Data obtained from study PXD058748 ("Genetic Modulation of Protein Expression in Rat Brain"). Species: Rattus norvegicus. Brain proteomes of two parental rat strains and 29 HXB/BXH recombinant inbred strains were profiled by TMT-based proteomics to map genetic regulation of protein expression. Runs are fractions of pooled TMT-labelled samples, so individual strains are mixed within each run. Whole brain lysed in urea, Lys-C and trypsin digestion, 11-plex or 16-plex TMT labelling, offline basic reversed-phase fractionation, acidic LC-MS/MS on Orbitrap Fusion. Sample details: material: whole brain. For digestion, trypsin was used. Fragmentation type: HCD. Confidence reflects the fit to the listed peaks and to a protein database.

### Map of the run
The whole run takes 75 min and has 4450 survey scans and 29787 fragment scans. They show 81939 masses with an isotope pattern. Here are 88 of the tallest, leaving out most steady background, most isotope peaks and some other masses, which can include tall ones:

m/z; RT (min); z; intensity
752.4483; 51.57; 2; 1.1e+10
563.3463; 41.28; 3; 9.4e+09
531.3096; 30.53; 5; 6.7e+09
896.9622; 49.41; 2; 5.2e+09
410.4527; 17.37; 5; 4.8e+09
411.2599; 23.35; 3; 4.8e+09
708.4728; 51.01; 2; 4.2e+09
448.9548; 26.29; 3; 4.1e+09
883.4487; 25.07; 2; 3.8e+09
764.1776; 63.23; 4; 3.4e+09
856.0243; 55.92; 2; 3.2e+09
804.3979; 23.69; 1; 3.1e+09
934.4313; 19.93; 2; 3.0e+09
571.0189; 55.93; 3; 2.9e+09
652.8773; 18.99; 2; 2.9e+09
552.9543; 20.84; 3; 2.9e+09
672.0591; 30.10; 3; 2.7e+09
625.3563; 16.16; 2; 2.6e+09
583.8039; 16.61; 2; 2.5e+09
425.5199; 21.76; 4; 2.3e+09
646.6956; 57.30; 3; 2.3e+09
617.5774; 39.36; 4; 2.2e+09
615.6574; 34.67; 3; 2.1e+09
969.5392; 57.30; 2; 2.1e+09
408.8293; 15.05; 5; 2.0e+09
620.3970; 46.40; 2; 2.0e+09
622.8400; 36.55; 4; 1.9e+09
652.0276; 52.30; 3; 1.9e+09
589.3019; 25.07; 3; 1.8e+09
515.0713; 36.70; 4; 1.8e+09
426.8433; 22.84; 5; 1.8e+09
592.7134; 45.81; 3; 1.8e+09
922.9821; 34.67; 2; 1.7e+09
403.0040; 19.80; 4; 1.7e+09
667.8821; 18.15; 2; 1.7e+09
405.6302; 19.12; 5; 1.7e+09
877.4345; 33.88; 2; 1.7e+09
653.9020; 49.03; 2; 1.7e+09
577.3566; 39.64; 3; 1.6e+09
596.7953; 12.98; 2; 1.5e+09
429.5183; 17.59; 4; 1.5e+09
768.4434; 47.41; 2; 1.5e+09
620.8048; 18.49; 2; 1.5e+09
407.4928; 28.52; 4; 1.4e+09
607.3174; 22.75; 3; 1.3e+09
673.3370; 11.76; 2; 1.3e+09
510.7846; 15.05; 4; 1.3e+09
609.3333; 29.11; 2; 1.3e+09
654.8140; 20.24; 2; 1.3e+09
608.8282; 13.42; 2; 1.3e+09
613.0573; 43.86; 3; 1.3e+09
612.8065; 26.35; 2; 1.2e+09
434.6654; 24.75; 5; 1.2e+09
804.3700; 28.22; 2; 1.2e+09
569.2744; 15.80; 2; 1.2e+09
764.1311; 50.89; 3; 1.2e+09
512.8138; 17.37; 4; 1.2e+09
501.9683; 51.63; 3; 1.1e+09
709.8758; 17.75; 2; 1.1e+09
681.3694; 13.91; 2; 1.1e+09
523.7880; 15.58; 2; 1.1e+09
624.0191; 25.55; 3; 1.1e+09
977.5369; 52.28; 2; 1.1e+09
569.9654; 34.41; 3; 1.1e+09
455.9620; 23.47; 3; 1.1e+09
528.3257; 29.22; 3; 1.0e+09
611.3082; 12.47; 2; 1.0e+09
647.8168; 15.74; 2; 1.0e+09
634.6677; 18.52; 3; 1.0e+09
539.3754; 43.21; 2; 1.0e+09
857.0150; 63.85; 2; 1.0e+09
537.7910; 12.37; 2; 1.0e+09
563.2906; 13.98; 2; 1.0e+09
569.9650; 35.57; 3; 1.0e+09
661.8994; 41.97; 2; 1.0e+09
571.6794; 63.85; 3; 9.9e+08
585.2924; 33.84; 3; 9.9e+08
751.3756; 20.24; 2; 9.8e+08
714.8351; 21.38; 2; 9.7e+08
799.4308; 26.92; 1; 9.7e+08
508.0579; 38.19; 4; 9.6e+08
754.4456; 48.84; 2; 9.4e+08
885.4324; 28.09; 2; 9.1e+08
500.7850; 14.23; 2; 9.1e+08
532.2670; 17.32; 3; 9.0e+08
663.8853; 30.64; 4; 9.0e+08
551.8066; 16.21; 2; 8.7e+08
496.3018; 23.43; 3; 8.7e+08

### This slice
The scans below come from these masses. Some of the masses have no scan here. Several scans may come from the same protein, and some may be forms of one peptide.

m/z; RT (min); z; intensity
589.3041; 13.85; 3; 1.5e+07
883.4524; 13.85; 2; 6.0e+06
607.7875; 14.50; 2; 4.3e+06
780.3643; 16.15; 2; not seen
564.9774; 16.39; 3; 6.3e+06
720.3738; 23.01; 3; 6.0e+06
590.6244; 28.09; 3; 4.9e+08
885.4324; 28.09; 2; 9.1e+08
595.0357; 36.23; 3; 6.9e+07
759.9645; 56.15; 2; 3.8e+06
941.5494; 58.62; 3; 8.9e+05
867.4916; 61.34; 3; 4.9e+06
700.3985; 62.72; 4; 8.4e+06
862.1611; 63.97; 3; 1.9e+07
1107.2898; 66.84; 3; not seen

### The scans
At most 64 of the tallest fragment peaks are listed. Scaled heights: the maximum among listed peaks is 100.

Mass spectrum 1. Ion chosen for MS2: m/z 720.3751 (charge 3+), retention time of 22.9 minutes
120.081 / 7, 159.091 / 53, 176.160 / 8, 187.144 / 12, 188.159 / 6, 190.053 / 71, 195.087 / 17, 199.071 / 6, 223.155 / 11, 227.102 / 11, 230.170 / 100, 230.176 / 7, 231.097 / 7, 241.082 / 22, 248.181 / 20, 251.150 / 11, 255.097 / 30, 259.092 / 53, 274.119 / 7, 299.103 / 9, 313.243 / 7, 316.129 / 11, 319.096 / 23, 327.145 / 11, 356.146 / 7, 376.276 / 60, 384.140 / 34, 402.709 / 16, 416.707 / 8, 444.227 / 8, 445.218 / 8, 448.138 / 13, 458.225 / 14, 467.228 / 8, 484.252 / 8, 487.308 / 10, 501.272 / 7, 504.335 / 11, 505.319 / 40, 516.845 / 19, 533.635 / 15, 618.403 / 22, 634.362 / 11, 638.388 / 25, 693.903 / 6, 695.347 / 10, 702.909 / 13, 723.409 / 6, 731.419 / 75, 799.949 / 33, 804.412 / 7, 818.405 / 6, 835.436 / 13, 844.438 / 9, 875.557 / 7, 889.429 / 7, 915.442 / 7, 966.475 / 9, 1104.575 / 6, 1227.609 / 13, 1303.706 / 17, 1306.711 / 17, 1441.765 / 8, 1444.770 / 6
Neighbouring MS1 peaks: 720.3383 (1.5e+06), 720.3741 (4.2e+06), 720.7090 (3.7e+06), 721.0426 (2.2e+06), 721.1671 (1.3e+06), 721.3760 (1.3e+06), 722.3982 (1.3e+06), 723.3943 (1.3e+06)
Ions assigned: 376.276 = y(1) +K(tmt), 505.319 = y(2) +E, 618.403 = y(3) +L, 516.845 = y(5)++ +GK(tmt), 638.388 = y(7)++ +NE, 702.909 = y(8)++ +E, 731.419 = y(9)++ +G, 799.949 = y(10)++ +H, 190.053 = b(1) +(ac)-M(ox), 319.096 = b(2) +E, 448.138 = b(3) +E, 487.308 = y(2)-H2O, 693.903 = y(8)-H2O++, 255.097 = b(2)-CH4SO, 384.140 = b(3)-CH4SO, 230.170 = tag ion
Possible sequences:
  (ac)-M(ox)EELHGENEGK(tmt)LEK(tmt) | 99%

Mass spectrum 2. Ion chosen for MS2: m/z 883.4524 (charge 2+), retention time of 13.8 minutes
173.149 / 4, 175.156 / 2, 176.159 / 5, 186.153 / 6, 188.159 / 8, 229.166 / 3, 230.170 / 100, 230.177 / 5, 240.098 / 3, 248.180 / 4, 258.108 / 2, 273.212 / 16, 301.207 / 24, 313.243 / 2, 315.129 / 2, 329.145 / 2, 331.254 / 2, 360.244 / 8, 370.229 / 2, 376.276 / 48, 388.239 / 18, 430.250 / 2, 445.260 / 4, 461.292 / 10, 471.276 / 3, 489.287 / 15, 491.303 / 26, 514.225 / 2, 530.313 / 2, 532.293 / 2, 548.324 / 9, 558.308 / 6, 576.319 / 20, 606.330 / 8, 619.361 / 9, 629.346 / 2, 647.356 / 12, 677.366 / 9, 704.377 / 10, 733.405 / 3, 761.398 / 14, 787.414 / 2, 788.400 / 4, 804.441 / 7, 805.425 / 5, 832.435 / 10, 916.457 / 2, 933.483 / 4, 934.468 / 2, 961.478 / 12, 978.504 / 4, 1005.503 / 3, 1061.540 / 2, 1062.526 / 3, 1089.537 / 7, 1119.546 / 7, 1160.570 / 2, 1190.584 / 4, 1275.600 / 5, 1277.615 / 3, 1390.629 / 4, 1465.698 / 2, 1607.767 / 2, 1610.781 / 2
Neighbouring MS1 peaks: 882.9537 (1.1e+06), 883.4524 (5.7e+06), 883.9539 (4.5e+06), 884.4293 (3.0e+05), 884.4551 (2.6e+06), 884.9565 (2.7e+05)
Ions assigned: 376.276 = y(1) +K(tmt), 491.303 = y(2) +D, 606.330 = y(3) +D, 677.366 = y(4) +A, 805.425 = y(5) +Q, 934.468 = y(6) +E, 1005.503 = y(7) +A, 1062.526 = y(8) +G, 1119.546 = y(9) +G, 1190.584 = y(10) +A, 1277.615 = y(11) +S, 1465.698 = y(13) +ST, 301.207 = b(1) +(tmt)-A, 388.239 = b(2) +S, 489.287 = b(3) +T, 576.319 = b(4) +S, 647.356 = b(5) +A, 704.377 = b(6) +G, 761.398 = b(7) +G, 832.435 = b(8) +A, 961.478 = b(9) +E, 1089.537 = b(10) +Q, 1160.570 = b(11) +A, 1275.600 = b(12) +D, 1390.629 = b(13) +D, 787.414 = y(5)-H2O, 788.400 = y(5)-NH3, 916.457 = y(6)-H2O, 370.229 = b(2)-H2O, 471.276 = b(3)-H2O, 558.308 = b(4)-H2O, 629.346 = b(5)-H2O, 273.212 = a(1), 360.244 = a(2), 461.292 = a(3), 548.324 = a(4), 619.361 = a(5), 733.405 = a(7), 804.441 = a(8), 933.483 = a(9), 1061.540 = a(10), 240.098 = EQ-H2O internal, 258.108 = EQ internal, 315.129 = QAD internal, 329.145 = AEQ internal, 230.170 = tag ion
Possible sequences:
  (tmt)-ASTSAGGAEQADDK(tmt) | 99%

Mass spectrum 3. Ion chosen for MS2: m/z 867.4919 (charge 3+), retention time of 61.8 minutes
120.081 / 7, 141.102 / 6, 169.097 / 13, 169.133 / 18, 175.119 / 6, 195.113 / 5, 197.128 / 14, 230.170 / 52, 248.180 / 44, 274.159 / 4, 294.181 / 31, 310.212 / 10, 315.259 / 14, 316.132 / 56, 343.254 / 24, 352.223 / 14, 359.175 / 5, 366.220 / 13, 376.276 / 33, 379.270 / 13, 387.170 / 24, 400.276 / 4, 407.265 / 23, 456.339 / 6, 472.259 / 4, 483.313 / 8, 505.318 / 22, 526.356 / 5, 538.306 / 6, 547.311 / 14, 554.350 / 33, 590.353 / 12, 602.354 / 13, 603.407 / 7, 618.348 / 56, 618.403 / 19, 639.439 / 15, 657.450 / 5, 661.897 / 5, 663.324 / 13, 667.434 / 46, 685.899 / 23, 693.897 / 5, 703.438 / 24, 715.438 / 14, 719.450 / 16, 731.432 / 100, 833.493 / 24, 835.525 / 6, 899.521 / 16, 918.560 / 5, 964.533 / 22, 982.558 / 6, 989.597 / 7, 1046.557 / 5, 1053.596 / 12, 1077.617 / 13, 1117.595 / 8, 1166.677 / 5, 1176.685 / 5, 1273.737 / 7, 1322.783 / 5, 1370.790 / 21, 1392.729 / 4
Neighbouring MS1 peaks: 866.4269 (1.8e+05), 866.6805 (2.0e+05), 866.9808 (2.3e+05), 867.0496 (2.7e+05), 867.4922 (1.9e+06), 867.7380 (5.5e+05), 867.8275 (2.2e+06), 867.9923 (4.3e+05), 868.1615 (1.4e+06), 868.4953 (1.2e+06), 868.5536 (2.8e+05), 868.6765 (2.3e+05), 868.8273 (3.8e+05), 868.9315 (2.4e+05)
Ions assigned: 376.276 = y(1) +K(tmt), 505.318 = y(2) +E, 618.403 = y(3) +L, 719.450 = y(4) +T, 833.493 = y(5) +N, 964.533 = y(6) +M, 1077.617 = y(7) +I, 1176.685 = y(8) +V, 1273.737 = y(9) +P, 1370.790 = y(10) +P, 685.899 = y(10)++, 343.254 = b(1) +(tmt)-I, 400.276 = b(2) +G, 547.311 = b(3) +M(ox), 618.348 = b(4) +A, 731.432 = b(5) +I, 899.521 = b(7) +PA, 1046.557 = b(8) +M(ox), 1117.595 = b(9) +A, 483.313 = b(3)-CH4SO, 554.350 = b(4)-CH4SO, 667.434 = b(5)-CH4SO, 835.525 = b(7)-CH4SO, 982.558 = b(8)-CH4SO, 1053.596 = b(9)-CH4SO, 1166.677 = b(10)-CH4SO, 315.259 = a(1), 590.353 = a(4), 703.438 = a(5), 141.102 = PA-CO internal, 169.097 = PA internal, 169.133 = PV-CO internal, 195.113 = PP internal, 197.128 = PV internal, 294.181 = PPV internal, 310.212 = PVI internal, 316.132 = PAM(ox) internal, 359.175 = IMN internal, 387.170 = PAM(ox)A internal, 407.265 = IPPV internal, 538.306 = PPVIM internal, 230.170 = tag ion
Possible sequences:
  (tmt)-IGM(ox)AIPAM(ox)AIPPVIMNTLEK(tmt) | 99%

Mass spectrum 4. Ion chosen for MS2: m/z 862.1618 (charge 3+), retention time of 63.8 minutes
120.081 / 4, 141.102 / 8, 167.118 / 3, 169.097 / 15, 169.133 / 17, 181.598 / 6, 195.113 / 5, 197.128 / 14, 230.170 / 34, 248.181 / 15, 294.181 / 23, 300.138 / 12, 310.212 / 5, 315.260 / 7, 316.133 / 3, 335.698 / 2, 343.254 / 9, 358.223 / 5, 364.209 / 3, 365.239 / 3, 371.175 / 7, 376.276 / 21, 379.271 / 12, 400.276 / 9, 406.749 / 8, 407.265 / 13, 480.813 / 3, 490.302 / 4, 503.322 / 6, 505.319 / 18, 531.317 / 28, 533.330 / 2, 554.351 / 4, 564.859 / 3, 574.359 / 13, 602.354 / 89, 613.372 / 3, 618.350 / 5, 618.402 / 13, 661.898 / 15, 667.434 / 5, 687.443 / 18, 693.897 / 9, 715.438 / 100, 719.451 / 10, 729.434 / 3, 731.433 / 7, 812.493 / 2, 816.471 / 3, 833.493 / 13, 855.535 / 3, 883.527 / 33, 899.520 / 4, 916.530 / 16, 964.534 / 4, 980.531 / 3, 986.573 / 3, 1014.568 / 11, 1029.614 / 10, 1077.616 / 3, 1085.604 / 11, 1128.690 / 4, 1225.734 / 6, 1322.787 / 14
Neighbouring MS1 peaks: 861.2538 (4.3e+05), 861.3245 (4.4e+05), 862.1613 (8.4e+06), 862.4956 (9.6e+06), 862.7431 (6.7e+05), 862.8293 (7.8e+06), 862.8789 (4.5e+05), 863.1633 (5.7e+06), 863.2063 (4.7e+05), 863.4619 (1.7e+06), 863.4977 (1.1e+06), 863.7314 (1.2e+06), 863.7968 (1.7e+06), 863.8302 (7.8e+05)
Against scan 3, the neutral mass is about 15.99 Da lighter. Shared peaks include scan 3's b(1), b(2), y(1), y(2), y(3), y(4) and y(5). Shifted by that mass: that scan's b(3) to 531.317, b(4) to 602.354, b(5) to 715.438, b(7) to 883.527.
Ions assigned: 376.276 = y(1) +K(tmt), 505.319 = y(2) +E, 618.402 = y(3) +L, 719.451 = y(4) +T, 833.493 = y(5) +N, 980.531 = y(6) +M(ox), 693.897 = y(10)++, 343.254 = b(1) +(tmt)-I, 400.276 = b(2) +G, 531.317 = b(3) +M, 602.354 = b(4) +A, 715.438 = b(5) +I, 812.493 = b(6) +P, 883.527 = b(7) +A, 1014.568 = b(8) +M, 1085.604 = b(9) +A, 816.471 = y(5)-NH3, 916.530 = y(6)-CH4SO, 1029.614 = y(7)-CH4SO, 1128.690 = y(8)-CH4SO, 1225.734 = y(9)-CH4SO, 1322.787 = y(10)-CH4SO, 661.898 = y(10)-CH4SO++, 315.260 = a(1), 503.322 = a(3), 574.359 = a(4), 687.443 = a(5), 855.535 = a(7), 986.573 = a(8), 141.102 = PA-CO internal, 167.118 = PP-CO internal, 169.097 = PA internal, 169.133 = PV-CO internal, 195.113 = PP internal, 197.128 = PV internal, 294.181 = PPV internal, 300.138 = PAM internal, 310.212 = PVI internal, 371.175 = PAMA internal, 407.265 = IPPV internal, 230.170 = tag ion
Possible sequences:
  (tmt)-IGMAIPAMAIPPVIM(ox)NTLEK(tmt) | 98%

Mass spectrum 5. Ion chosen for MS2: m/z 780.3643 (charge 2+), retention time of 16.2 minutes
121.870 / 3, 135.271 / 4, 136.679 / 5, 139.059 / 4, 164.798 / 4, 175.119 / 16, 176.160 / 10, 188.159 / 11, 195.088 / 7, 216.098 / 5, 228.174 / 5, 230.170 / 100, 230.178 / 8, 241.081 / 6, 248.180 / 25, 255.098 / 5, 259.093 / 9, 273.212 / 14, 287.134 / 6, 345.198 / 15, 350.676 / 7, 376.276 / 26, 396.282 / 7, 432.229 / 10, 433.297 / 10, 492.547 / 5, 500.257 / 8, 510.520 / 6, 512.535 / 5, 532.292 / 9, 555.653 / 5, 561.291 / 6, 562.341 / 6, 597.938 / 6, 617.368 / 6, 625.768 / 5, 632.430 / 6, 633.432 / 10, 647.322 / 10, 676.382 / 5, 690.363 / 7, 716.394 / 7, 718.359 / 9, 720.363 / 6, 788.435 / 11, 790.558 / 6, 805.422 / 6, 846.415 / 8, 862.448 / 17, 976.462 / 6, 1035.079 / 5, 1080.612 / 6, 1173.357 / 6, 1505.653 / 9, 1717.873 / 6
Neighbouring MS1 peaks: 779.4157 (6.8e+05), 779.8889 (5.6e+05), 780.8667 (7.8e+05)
Ions assigned: 376.276 = y(1) +K(tmt), 433.297 = y(2) +G, 562.341 = y(3) +E, 676.382 = y(4) +N, 805.422 = y(5) +E, 862.448 = y(6) +G, 500.257 = y(7)++ +H, 255.098 = b(2)-CH4SO, 230.170 = tag ion
Possible sequences:
  (ac)-M(ox)EELHGENEGK(tmt) | 90%
Likely co-fragmented peptide: (tmt)-DSQSAAGEEPETDGK(tmt)K(tmt) (3+, m/z 779.41): 432.229 = b(2), 647.322 = b(4), 718.359 = b(5), 790.558 = y(3), 846.415 = b(7)

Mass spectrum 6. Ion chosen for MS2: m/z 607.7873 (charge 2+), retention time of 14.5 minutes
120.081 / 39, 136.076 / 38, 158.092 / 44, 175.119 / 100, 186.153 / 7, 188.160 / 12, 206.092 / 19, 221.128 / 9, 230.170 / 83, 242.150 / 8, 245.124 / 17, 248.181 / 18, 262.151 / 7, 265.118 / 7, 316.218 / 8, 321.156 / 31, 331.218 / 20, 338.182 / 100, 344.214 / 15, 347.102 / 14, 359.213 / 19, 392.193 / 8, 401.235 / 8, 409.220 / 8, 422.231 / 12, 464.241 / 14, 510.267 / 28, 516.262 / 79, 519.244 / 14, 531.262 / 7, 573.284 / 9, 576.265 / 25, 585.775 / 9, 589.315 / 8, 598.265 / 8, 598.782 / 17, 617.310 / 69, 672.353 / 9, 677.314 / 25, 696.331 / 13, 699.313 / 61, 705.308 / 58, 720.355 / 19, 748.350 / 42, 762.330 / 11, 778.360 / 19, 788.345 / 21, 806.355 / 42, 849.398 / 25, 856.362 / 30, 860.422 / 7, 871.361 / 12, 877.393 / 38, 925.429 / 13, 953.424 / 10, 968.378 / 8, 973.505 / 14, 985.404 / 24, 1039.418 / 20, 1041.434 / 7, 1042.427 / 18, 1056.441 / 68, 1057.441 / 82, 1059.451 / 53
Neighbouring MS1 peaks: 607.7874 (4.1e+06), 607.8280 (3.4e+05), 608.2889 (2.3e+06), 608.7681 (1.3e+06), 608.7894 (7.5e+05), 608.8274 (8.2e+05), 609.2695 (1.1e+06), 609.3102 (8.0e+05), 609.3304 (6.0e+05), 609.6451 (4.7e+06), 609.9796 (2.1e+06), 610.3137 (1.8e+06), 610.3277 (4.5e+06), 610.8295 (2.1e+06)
Ions assigned: 175.119 = y(1) +R, 262.151 = y(2) +S, 409.220 = y(3) +F, 510.267 = y(4) +T, 696.331 = y(6) +GE, 856.362 = y(7) +C(cam), 359.213 = b(1) +(tmt)-E, 519.244 = b(2) +C(cam), 576.265 = b(3) +G, 705.308 = b(4) +E, 806.355 = b(5) +T, 953.424 = b(6) +F, 158.092 = y(1)-NH3, 245.124 = y(2)-NH3, 392.193 = y(3)-NH3, 788.345 = b(5)-H2O, 331.218 = a(1), 677.314 = a(4), 778.360 = a(5), 925.429 = a(6), 598.782 = parent-H2O++, 347.102 = C(cam)GE internal, 120.081 = imm F, 230.170 = tag ion
Possible sequences:
  (tmt)-EC(cam)GETFSR | 90%

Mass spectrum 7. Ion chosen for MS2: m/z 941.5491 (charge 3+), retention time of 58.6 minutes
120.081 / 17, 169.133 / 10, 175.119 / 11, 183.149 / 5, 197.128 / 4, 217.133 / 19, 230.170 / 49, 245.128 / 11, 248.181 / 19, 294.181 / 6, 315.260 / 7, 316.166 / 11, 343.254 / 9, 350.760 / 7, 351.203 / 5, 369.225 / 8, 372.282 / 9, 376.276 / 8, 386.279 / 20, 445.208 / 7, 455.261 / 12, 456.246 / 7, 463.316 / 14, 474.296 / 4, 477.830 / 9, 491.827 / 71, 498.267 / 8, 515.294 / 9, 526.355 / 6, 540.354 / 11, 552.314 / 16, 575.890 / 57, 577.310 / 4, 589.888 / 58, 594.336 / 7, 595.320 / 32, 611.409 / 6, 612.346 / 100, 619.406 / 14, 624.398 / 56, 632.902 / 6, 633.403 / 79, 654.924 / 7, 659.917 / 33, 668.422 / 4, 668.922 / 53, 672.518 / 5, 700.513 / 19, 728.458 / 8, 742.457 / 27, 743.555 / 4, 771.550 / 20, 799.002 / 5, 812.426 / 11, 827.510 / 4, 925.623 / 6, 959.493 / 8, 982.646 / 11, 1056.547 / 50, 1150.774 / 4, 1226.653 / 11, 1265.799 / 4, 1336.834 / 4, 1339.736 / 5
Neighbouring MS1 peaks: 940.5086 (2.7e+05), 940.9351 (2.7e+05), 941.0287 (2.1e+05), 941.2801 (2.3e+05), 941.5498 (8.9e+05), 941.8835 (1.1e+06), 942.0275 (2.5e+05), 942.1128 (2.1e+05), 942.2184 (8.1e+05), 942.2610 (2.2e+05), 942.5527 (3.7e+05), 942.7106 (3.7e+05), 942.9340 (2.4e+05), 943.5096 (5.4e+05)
Ions assigned: 175.119 = y(1) +R, 515.294 = y(5), 612.346 = y(6) +P, 812.426 = y(8) +AE, 959.493 = y(9) +F, 1056.547 = y(10) +P, 1226.653 = y(12) +GI, 1339.736 = y(13) +L, 343.254 = b(1) +(tmt)-L, 700.513 = b(2) +K(tmt), 350.760 = b(2)++, 771.550 = b(3) +A, 386.279 = b(3)++, 925.623 = b(5) +PG, 463.316 = b(5)++, 982.646 = b(6) +G, 491.827 = b(6)++, 540.354 = b(7)++ +P, 589.888 = b(8)++ +V, 1265.799 = b(9) +S, 633.403 = b(9)++, 1336.834 = b(10) +A, 668.922 = b(10)++, 742.457 = b(11)++ +F, 799.002 = b(12)++ +L, 827.510 = b(13)++ +G, 498.267 = y(5)-NH3, 594.336 = y(6)-H2O, 595.320 = y(6)-NH3, 624.398 = b(9)-H2O++, 659.917 = b(10)-H2O++, 315.260 = a(1), 672.518 = a(2), 743.555 = a(3), 169.133 = PV-CO internal, 197.128 = PV internal, 217.133 = PF-CO internal, 245.128 = PF internal, 294.181 = PPV internal, 316.166 = PFA internal, 351.203 = PPVG internal, 445.208 = PFAE internal, 526.355 = K(tmt)AP internal, 120.081 = imm F, 230.170 = tag ion
Possible sequences:
  (tmt)-LK(tmt)APGGPVSAFLGIPFAEPPVGSR | 99%

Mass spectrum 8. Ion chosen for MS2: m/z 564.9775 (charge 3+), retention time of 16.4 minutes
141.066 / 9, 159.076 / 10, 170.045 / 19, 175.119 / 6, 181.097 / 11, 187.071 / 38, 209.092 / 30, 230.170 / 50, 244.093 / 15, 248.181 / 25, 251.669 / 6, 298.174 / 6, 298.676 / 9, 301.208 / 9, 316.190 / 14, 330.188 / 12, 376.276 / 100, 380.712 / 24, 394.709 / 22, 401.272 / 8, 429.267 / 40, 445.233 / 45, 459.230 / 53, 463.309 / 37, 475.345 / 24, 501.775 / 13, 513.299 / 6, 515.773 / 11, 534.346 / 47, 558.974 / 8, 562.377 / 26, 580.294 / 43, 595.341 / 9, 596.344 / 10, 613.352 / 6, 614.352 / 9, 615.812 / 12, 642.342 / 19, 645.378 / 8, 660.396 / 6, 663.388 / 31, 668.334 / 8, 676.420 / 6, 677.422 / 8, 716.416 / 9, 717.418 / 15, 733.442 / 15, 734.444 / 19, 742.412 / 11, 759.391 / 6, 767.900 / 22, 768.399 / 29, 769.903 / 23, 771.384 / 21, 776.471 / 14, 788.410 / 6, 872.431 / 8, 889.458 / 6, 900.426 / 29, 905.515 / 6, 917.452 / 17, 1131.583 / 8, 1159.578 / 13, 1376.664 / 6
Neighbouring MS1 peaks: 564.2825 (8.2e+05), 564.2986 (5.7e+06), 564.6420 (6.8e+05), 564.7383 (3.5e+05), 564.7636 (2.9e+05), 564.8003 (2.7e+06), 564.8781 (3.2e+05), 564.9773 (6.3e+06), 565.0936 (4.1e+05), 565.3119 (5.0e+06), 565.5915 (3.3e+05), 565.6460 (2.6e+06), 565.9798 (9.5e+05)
Ions assigned: 376.276 = y(1) +K(tmt), 463.309 = y(2) +S, 534.346 = y(3) +A, 663.388 = y(4) +E, 776.471 = y(5) +L, 905.515 = y(6) +E, 330.188 = b(4)++, 788.410 = b(5) +E, 394.709 = b(5)++, 917.452 = b(6) +E, 459.230 = b(6)++, 515.773 = b(7)++ +L, 1159.578 = b(8) +E, 580.294 = b(8)++, 615.812 = b(9)++ +A, 645.378 = y(4)-H2O, 513.299 = b(3)-NH3, 642.342 = b(4)-NH3, 771.384 = b(5)-NH3, 900.426 = b(6)-NH3, 889.458 = a(6), 1131.583 = a(8), 558.974 = parent-H2O+++, 141.066 = AS-H2O internal, 159.076 = AS internal, 230.170 = tag ion
Possible sequences:
  (tmt)-GRSEEELEASK(tmt) | 99%

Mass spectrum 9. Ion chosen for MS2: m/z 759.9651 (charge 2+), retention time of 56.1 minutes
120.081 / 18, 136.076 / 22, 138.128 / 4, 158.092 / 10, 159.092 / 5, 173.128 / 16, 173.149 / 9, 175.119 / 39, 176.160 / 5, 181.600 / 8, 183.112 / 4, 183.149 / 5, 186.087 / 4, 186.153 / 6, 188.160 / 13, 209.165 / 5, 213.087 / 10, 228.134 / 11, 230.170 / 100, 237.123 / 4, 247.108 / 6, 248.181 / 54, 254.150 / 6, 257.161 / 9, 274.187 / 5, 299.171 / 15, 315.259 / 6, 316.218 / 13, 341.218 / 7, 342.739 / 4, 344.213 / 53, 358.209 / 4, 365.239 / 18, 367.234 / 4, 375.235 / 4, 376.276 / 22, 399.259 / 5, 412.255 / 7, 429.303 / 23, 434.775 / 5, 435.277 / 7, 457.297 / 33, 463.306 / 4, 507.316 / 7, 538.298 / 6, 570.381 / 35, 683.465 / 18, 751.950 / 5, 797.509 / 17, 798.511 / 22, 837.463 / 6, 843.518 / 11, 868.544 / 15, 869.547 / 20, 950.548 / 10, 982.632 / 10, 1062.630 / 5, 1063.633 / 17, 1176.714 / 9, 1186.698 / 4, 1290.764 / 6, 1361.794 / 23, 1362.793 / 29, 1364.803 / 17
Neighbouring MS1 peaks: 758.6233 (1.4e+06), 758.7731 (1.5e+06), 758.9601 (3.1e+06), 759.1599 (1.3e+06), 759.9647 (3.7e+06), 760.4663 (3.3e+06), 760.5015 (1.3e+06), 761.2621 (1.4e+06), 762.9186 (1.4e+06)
Ions assigned: 175.119 = y(1) +R, 274.187 = y(2) +V, 375.235 = y(3) +T, 538.298 = y(4) +Y, 1062.630 = y(9), 344.213 = b(1) +(tmt)-N, 457.297 = b(2) +L, 570.381 = b(3) +L, 683.465 = b(4) +L, 797.509 = b(5) +N, 868.544 = b(6) +A, 158.092 = y(1)-NH3, 257.161 = y(2)-NH3, 358.209 = y(3)-NH3, 316.218 = a(1), 429.303 = a(2), 299.171 = LNA internal, 341.218 = LLN internal, 412.255 = LLNA internal, 136.076 = imm Y, 230.170 = tag ion
Possible sequences:
  (tmt)-NLLLNALYTVR | 99%

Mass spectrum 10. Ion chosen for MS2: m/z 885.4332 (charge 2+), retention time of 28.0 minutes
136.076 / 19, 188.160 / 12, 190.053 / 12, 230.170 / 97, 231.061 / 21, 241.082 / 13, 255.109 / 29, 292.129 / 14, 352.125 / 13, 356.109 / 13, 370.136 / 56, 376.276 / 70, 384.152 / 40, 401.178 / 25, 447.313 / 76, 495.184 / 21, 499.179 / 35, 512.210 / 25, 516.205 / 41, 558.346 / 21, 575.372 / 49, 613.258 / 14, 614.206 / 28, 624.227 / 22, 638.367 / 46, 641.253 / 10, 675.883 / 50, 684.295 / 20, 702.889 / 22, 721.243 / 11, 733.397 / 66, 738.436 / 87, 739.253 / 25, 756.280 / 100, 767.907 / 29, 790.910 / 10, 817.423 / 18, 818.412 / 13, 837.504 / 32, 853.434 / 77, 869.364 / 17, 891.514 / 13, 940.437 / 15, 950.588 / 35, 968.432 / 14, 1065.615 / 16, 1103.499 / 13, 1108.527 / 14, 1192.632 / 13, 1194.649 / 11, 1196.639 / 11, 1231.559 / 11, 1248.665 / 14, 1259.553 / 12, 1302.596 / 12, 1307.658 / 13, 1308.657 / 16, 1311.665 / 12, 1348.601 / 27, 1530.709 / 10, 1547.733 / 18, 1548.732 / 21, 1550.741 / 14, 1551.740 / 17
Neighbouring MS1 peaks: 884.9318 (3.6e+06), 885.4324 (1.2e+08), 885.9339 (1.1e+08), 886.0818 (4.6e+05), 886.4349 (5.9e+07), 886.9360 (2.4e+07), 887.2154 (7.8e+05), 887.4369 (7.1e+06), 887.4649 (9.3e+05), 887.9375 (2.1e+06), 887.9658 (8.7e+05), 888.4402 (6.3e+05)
Ions assigned: 376.276 = y(1) +K(tmt), 447.313 = y(2) +A, 575.372 = y(3) +Q, 738.436 = y(4) +Y, 837.504 = y(5) +V, 950.588 = y(6) +L, 1065.615 = y(7) +D, 1194.649 = y(8) +E, 675.883 = y(9)++ +R, 733.397 = y(10)++ +D, 790.910 = y(11)++ +D, 190.053 = b(1) +(ac)-M(ox), 558.346 = y(3)-NH3, 241.082 = b(2)-CH4SO, 356.109 = b(3)-CH4SO, 512.210 = b(4)-CH4SO, 641.253 = b(5)-CH4SO, 756.280 = b(6)-CH4SO, 869.364 = b(7)-CH4SO, 968.432 = b(8)-CH4SO, 1259.553 = b(10)-CH4SO, 853.434 = parent-CH4SO++, 401.178 = DRE internal, 516.205 = DDRE internal, 136.076 = imm Y, 230.170 = tag ion
Possible sequences:
  (ac)-M(ox)DDREDLVYQAK(tmt) | 99%

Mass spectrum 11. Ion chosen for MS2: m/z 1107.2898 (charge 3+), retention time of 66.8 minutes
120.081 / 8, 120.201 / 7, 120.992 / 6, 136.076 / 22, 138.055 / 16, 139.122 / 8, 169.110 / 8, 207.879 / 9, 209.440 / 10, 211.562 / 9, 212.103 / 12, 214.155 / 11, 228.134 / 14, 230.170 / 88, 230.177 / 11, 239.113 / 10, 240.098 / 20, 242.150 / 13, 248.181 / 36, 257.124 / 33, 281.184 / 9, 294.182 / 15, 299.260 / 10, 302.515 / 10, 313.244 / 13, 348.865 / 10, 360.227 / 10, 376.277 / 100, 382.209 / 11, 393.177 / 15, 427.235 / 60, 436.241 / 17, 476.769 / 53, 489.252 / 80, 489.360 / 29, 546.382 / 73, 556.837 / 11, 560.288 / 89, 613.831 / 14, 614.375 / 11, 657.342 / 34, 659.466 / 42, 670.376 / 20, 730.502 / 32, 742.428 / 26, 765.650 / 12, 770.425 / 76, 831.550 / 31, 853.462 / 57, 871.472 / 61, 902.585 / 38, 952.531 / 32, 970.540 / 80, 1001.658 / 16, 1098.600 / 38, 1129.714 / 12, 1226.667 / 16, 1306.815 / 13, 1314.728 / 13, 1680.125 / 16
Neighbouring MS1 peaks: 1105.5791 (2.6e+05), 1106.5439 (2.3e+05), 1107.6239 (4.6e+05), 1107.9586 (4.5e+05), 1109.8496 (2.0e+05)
Ions assigned: 376.277 = y(1) +K(tmt), 489.360 = y(2) +L, 546.382 = y(3) +G, 659.466 = y(4) +L, 730.502 = y(5) +A, 831.550 = y(6) +T, 902.585 = y(7) +A, 1001.658 = y(8) +V, 1129.714 = y(10) +GA, 489.252 = b(3) +(tmt)-SGD, 560.288 = b(4) +A, 657.342 = b(5) +P, 770.425 = b(6) +I, 871.472 = b(7) +T, 970.540 = b(8) +V, 1098.600 = b(9) +Q, 1226.667 = b(10) +Q, 853.462 = b(7)-H2O, 952.531 = b(8)-H2O, 742.428 = a(6), 214.155 = QL-CO internal, 228.134 = VQ internal, 242.150 = QL internal, 257.124 = QQ internal, 393.177 = GTAY internal, 136.076 = imm Y, 230.170 = tag ion
Possible sequences:
  (tmt)-SGDAPITVQQLGTAYVSATTGAVATALGLK(tmt) | 99%

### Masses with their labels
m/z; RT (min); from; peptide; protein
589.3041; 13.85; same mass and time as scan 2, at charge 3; (tmt)-ASTSAGGAEQADDK(tmt); Peg3
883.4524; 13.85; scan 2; (tmt)-ASTSAGGAEQADDK(tmt); Peg3
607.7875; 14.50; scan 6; (tmt)-EC(cam)GETFSR; Peg3
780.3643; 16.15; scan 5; (ac)-M(ox)EELHGENEGK(tmt); Tceal6
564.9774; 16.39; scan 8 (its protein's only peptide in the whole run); (tmt)-GRSEEELEASK(tmt); Mical3 (rests on one peptide)
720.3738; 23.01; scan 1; (ac)-M(ox)EELHGENEGK(tmt)LEK(tmt); Tceal6
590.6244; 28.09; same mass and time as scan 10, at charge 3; (ac)-M(ox)DDREDLVYQAK(tmt); Ywhae
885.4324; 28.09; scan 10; (ac)-M(ox)DDREDLVYQAK(tmt); Ywhae
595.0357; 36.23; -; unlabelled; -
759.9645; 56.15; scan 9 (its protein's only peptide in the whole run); (tmt)-NLLLNALYTVR; Sorl1 (rests on one peptide)
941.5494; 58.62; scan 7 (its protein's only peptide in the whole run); (tmt)-LK(tmt)APGGPVSAFLGIPFAEPPVGSR; Ache (rests on one peptide)
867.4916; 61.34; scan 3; (tmt)-IGM(ox)AIPAM(ox)AIPPVIMNTLEK(tmt); Sfxn3
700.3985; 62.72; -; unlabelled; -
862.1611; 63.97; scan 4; (tmt)-IGMAIPAMAIPPVIM(ox)NTLEK(tmt); Sfxn3
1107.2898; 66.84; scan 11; (tmt)-SGDAPITVQQLGTAYVSATTGAVATALGLK(tmt); Sfxn3

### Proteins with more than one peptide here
- Scans 1 and 5: 2 peptides of Transcription elongation factor A like 3 (Tceal6, M0RBL8). These scans cover residues 1-14 of its 199 residues.
- Scans 2 and 6: 2 peptides of Paternally-expressed gene 3 protein (Peg3, A0A8I5Y6D0). These scans cover residues 463-470 and 1621-1634 of its 1660 residues.
- Scans 3, 4 and 11: 2 peptides of Sideroflexin-3 (Sfxn3, Q9JHY2). These scans cover residues 136-165 and 233-252 of its 321 residues.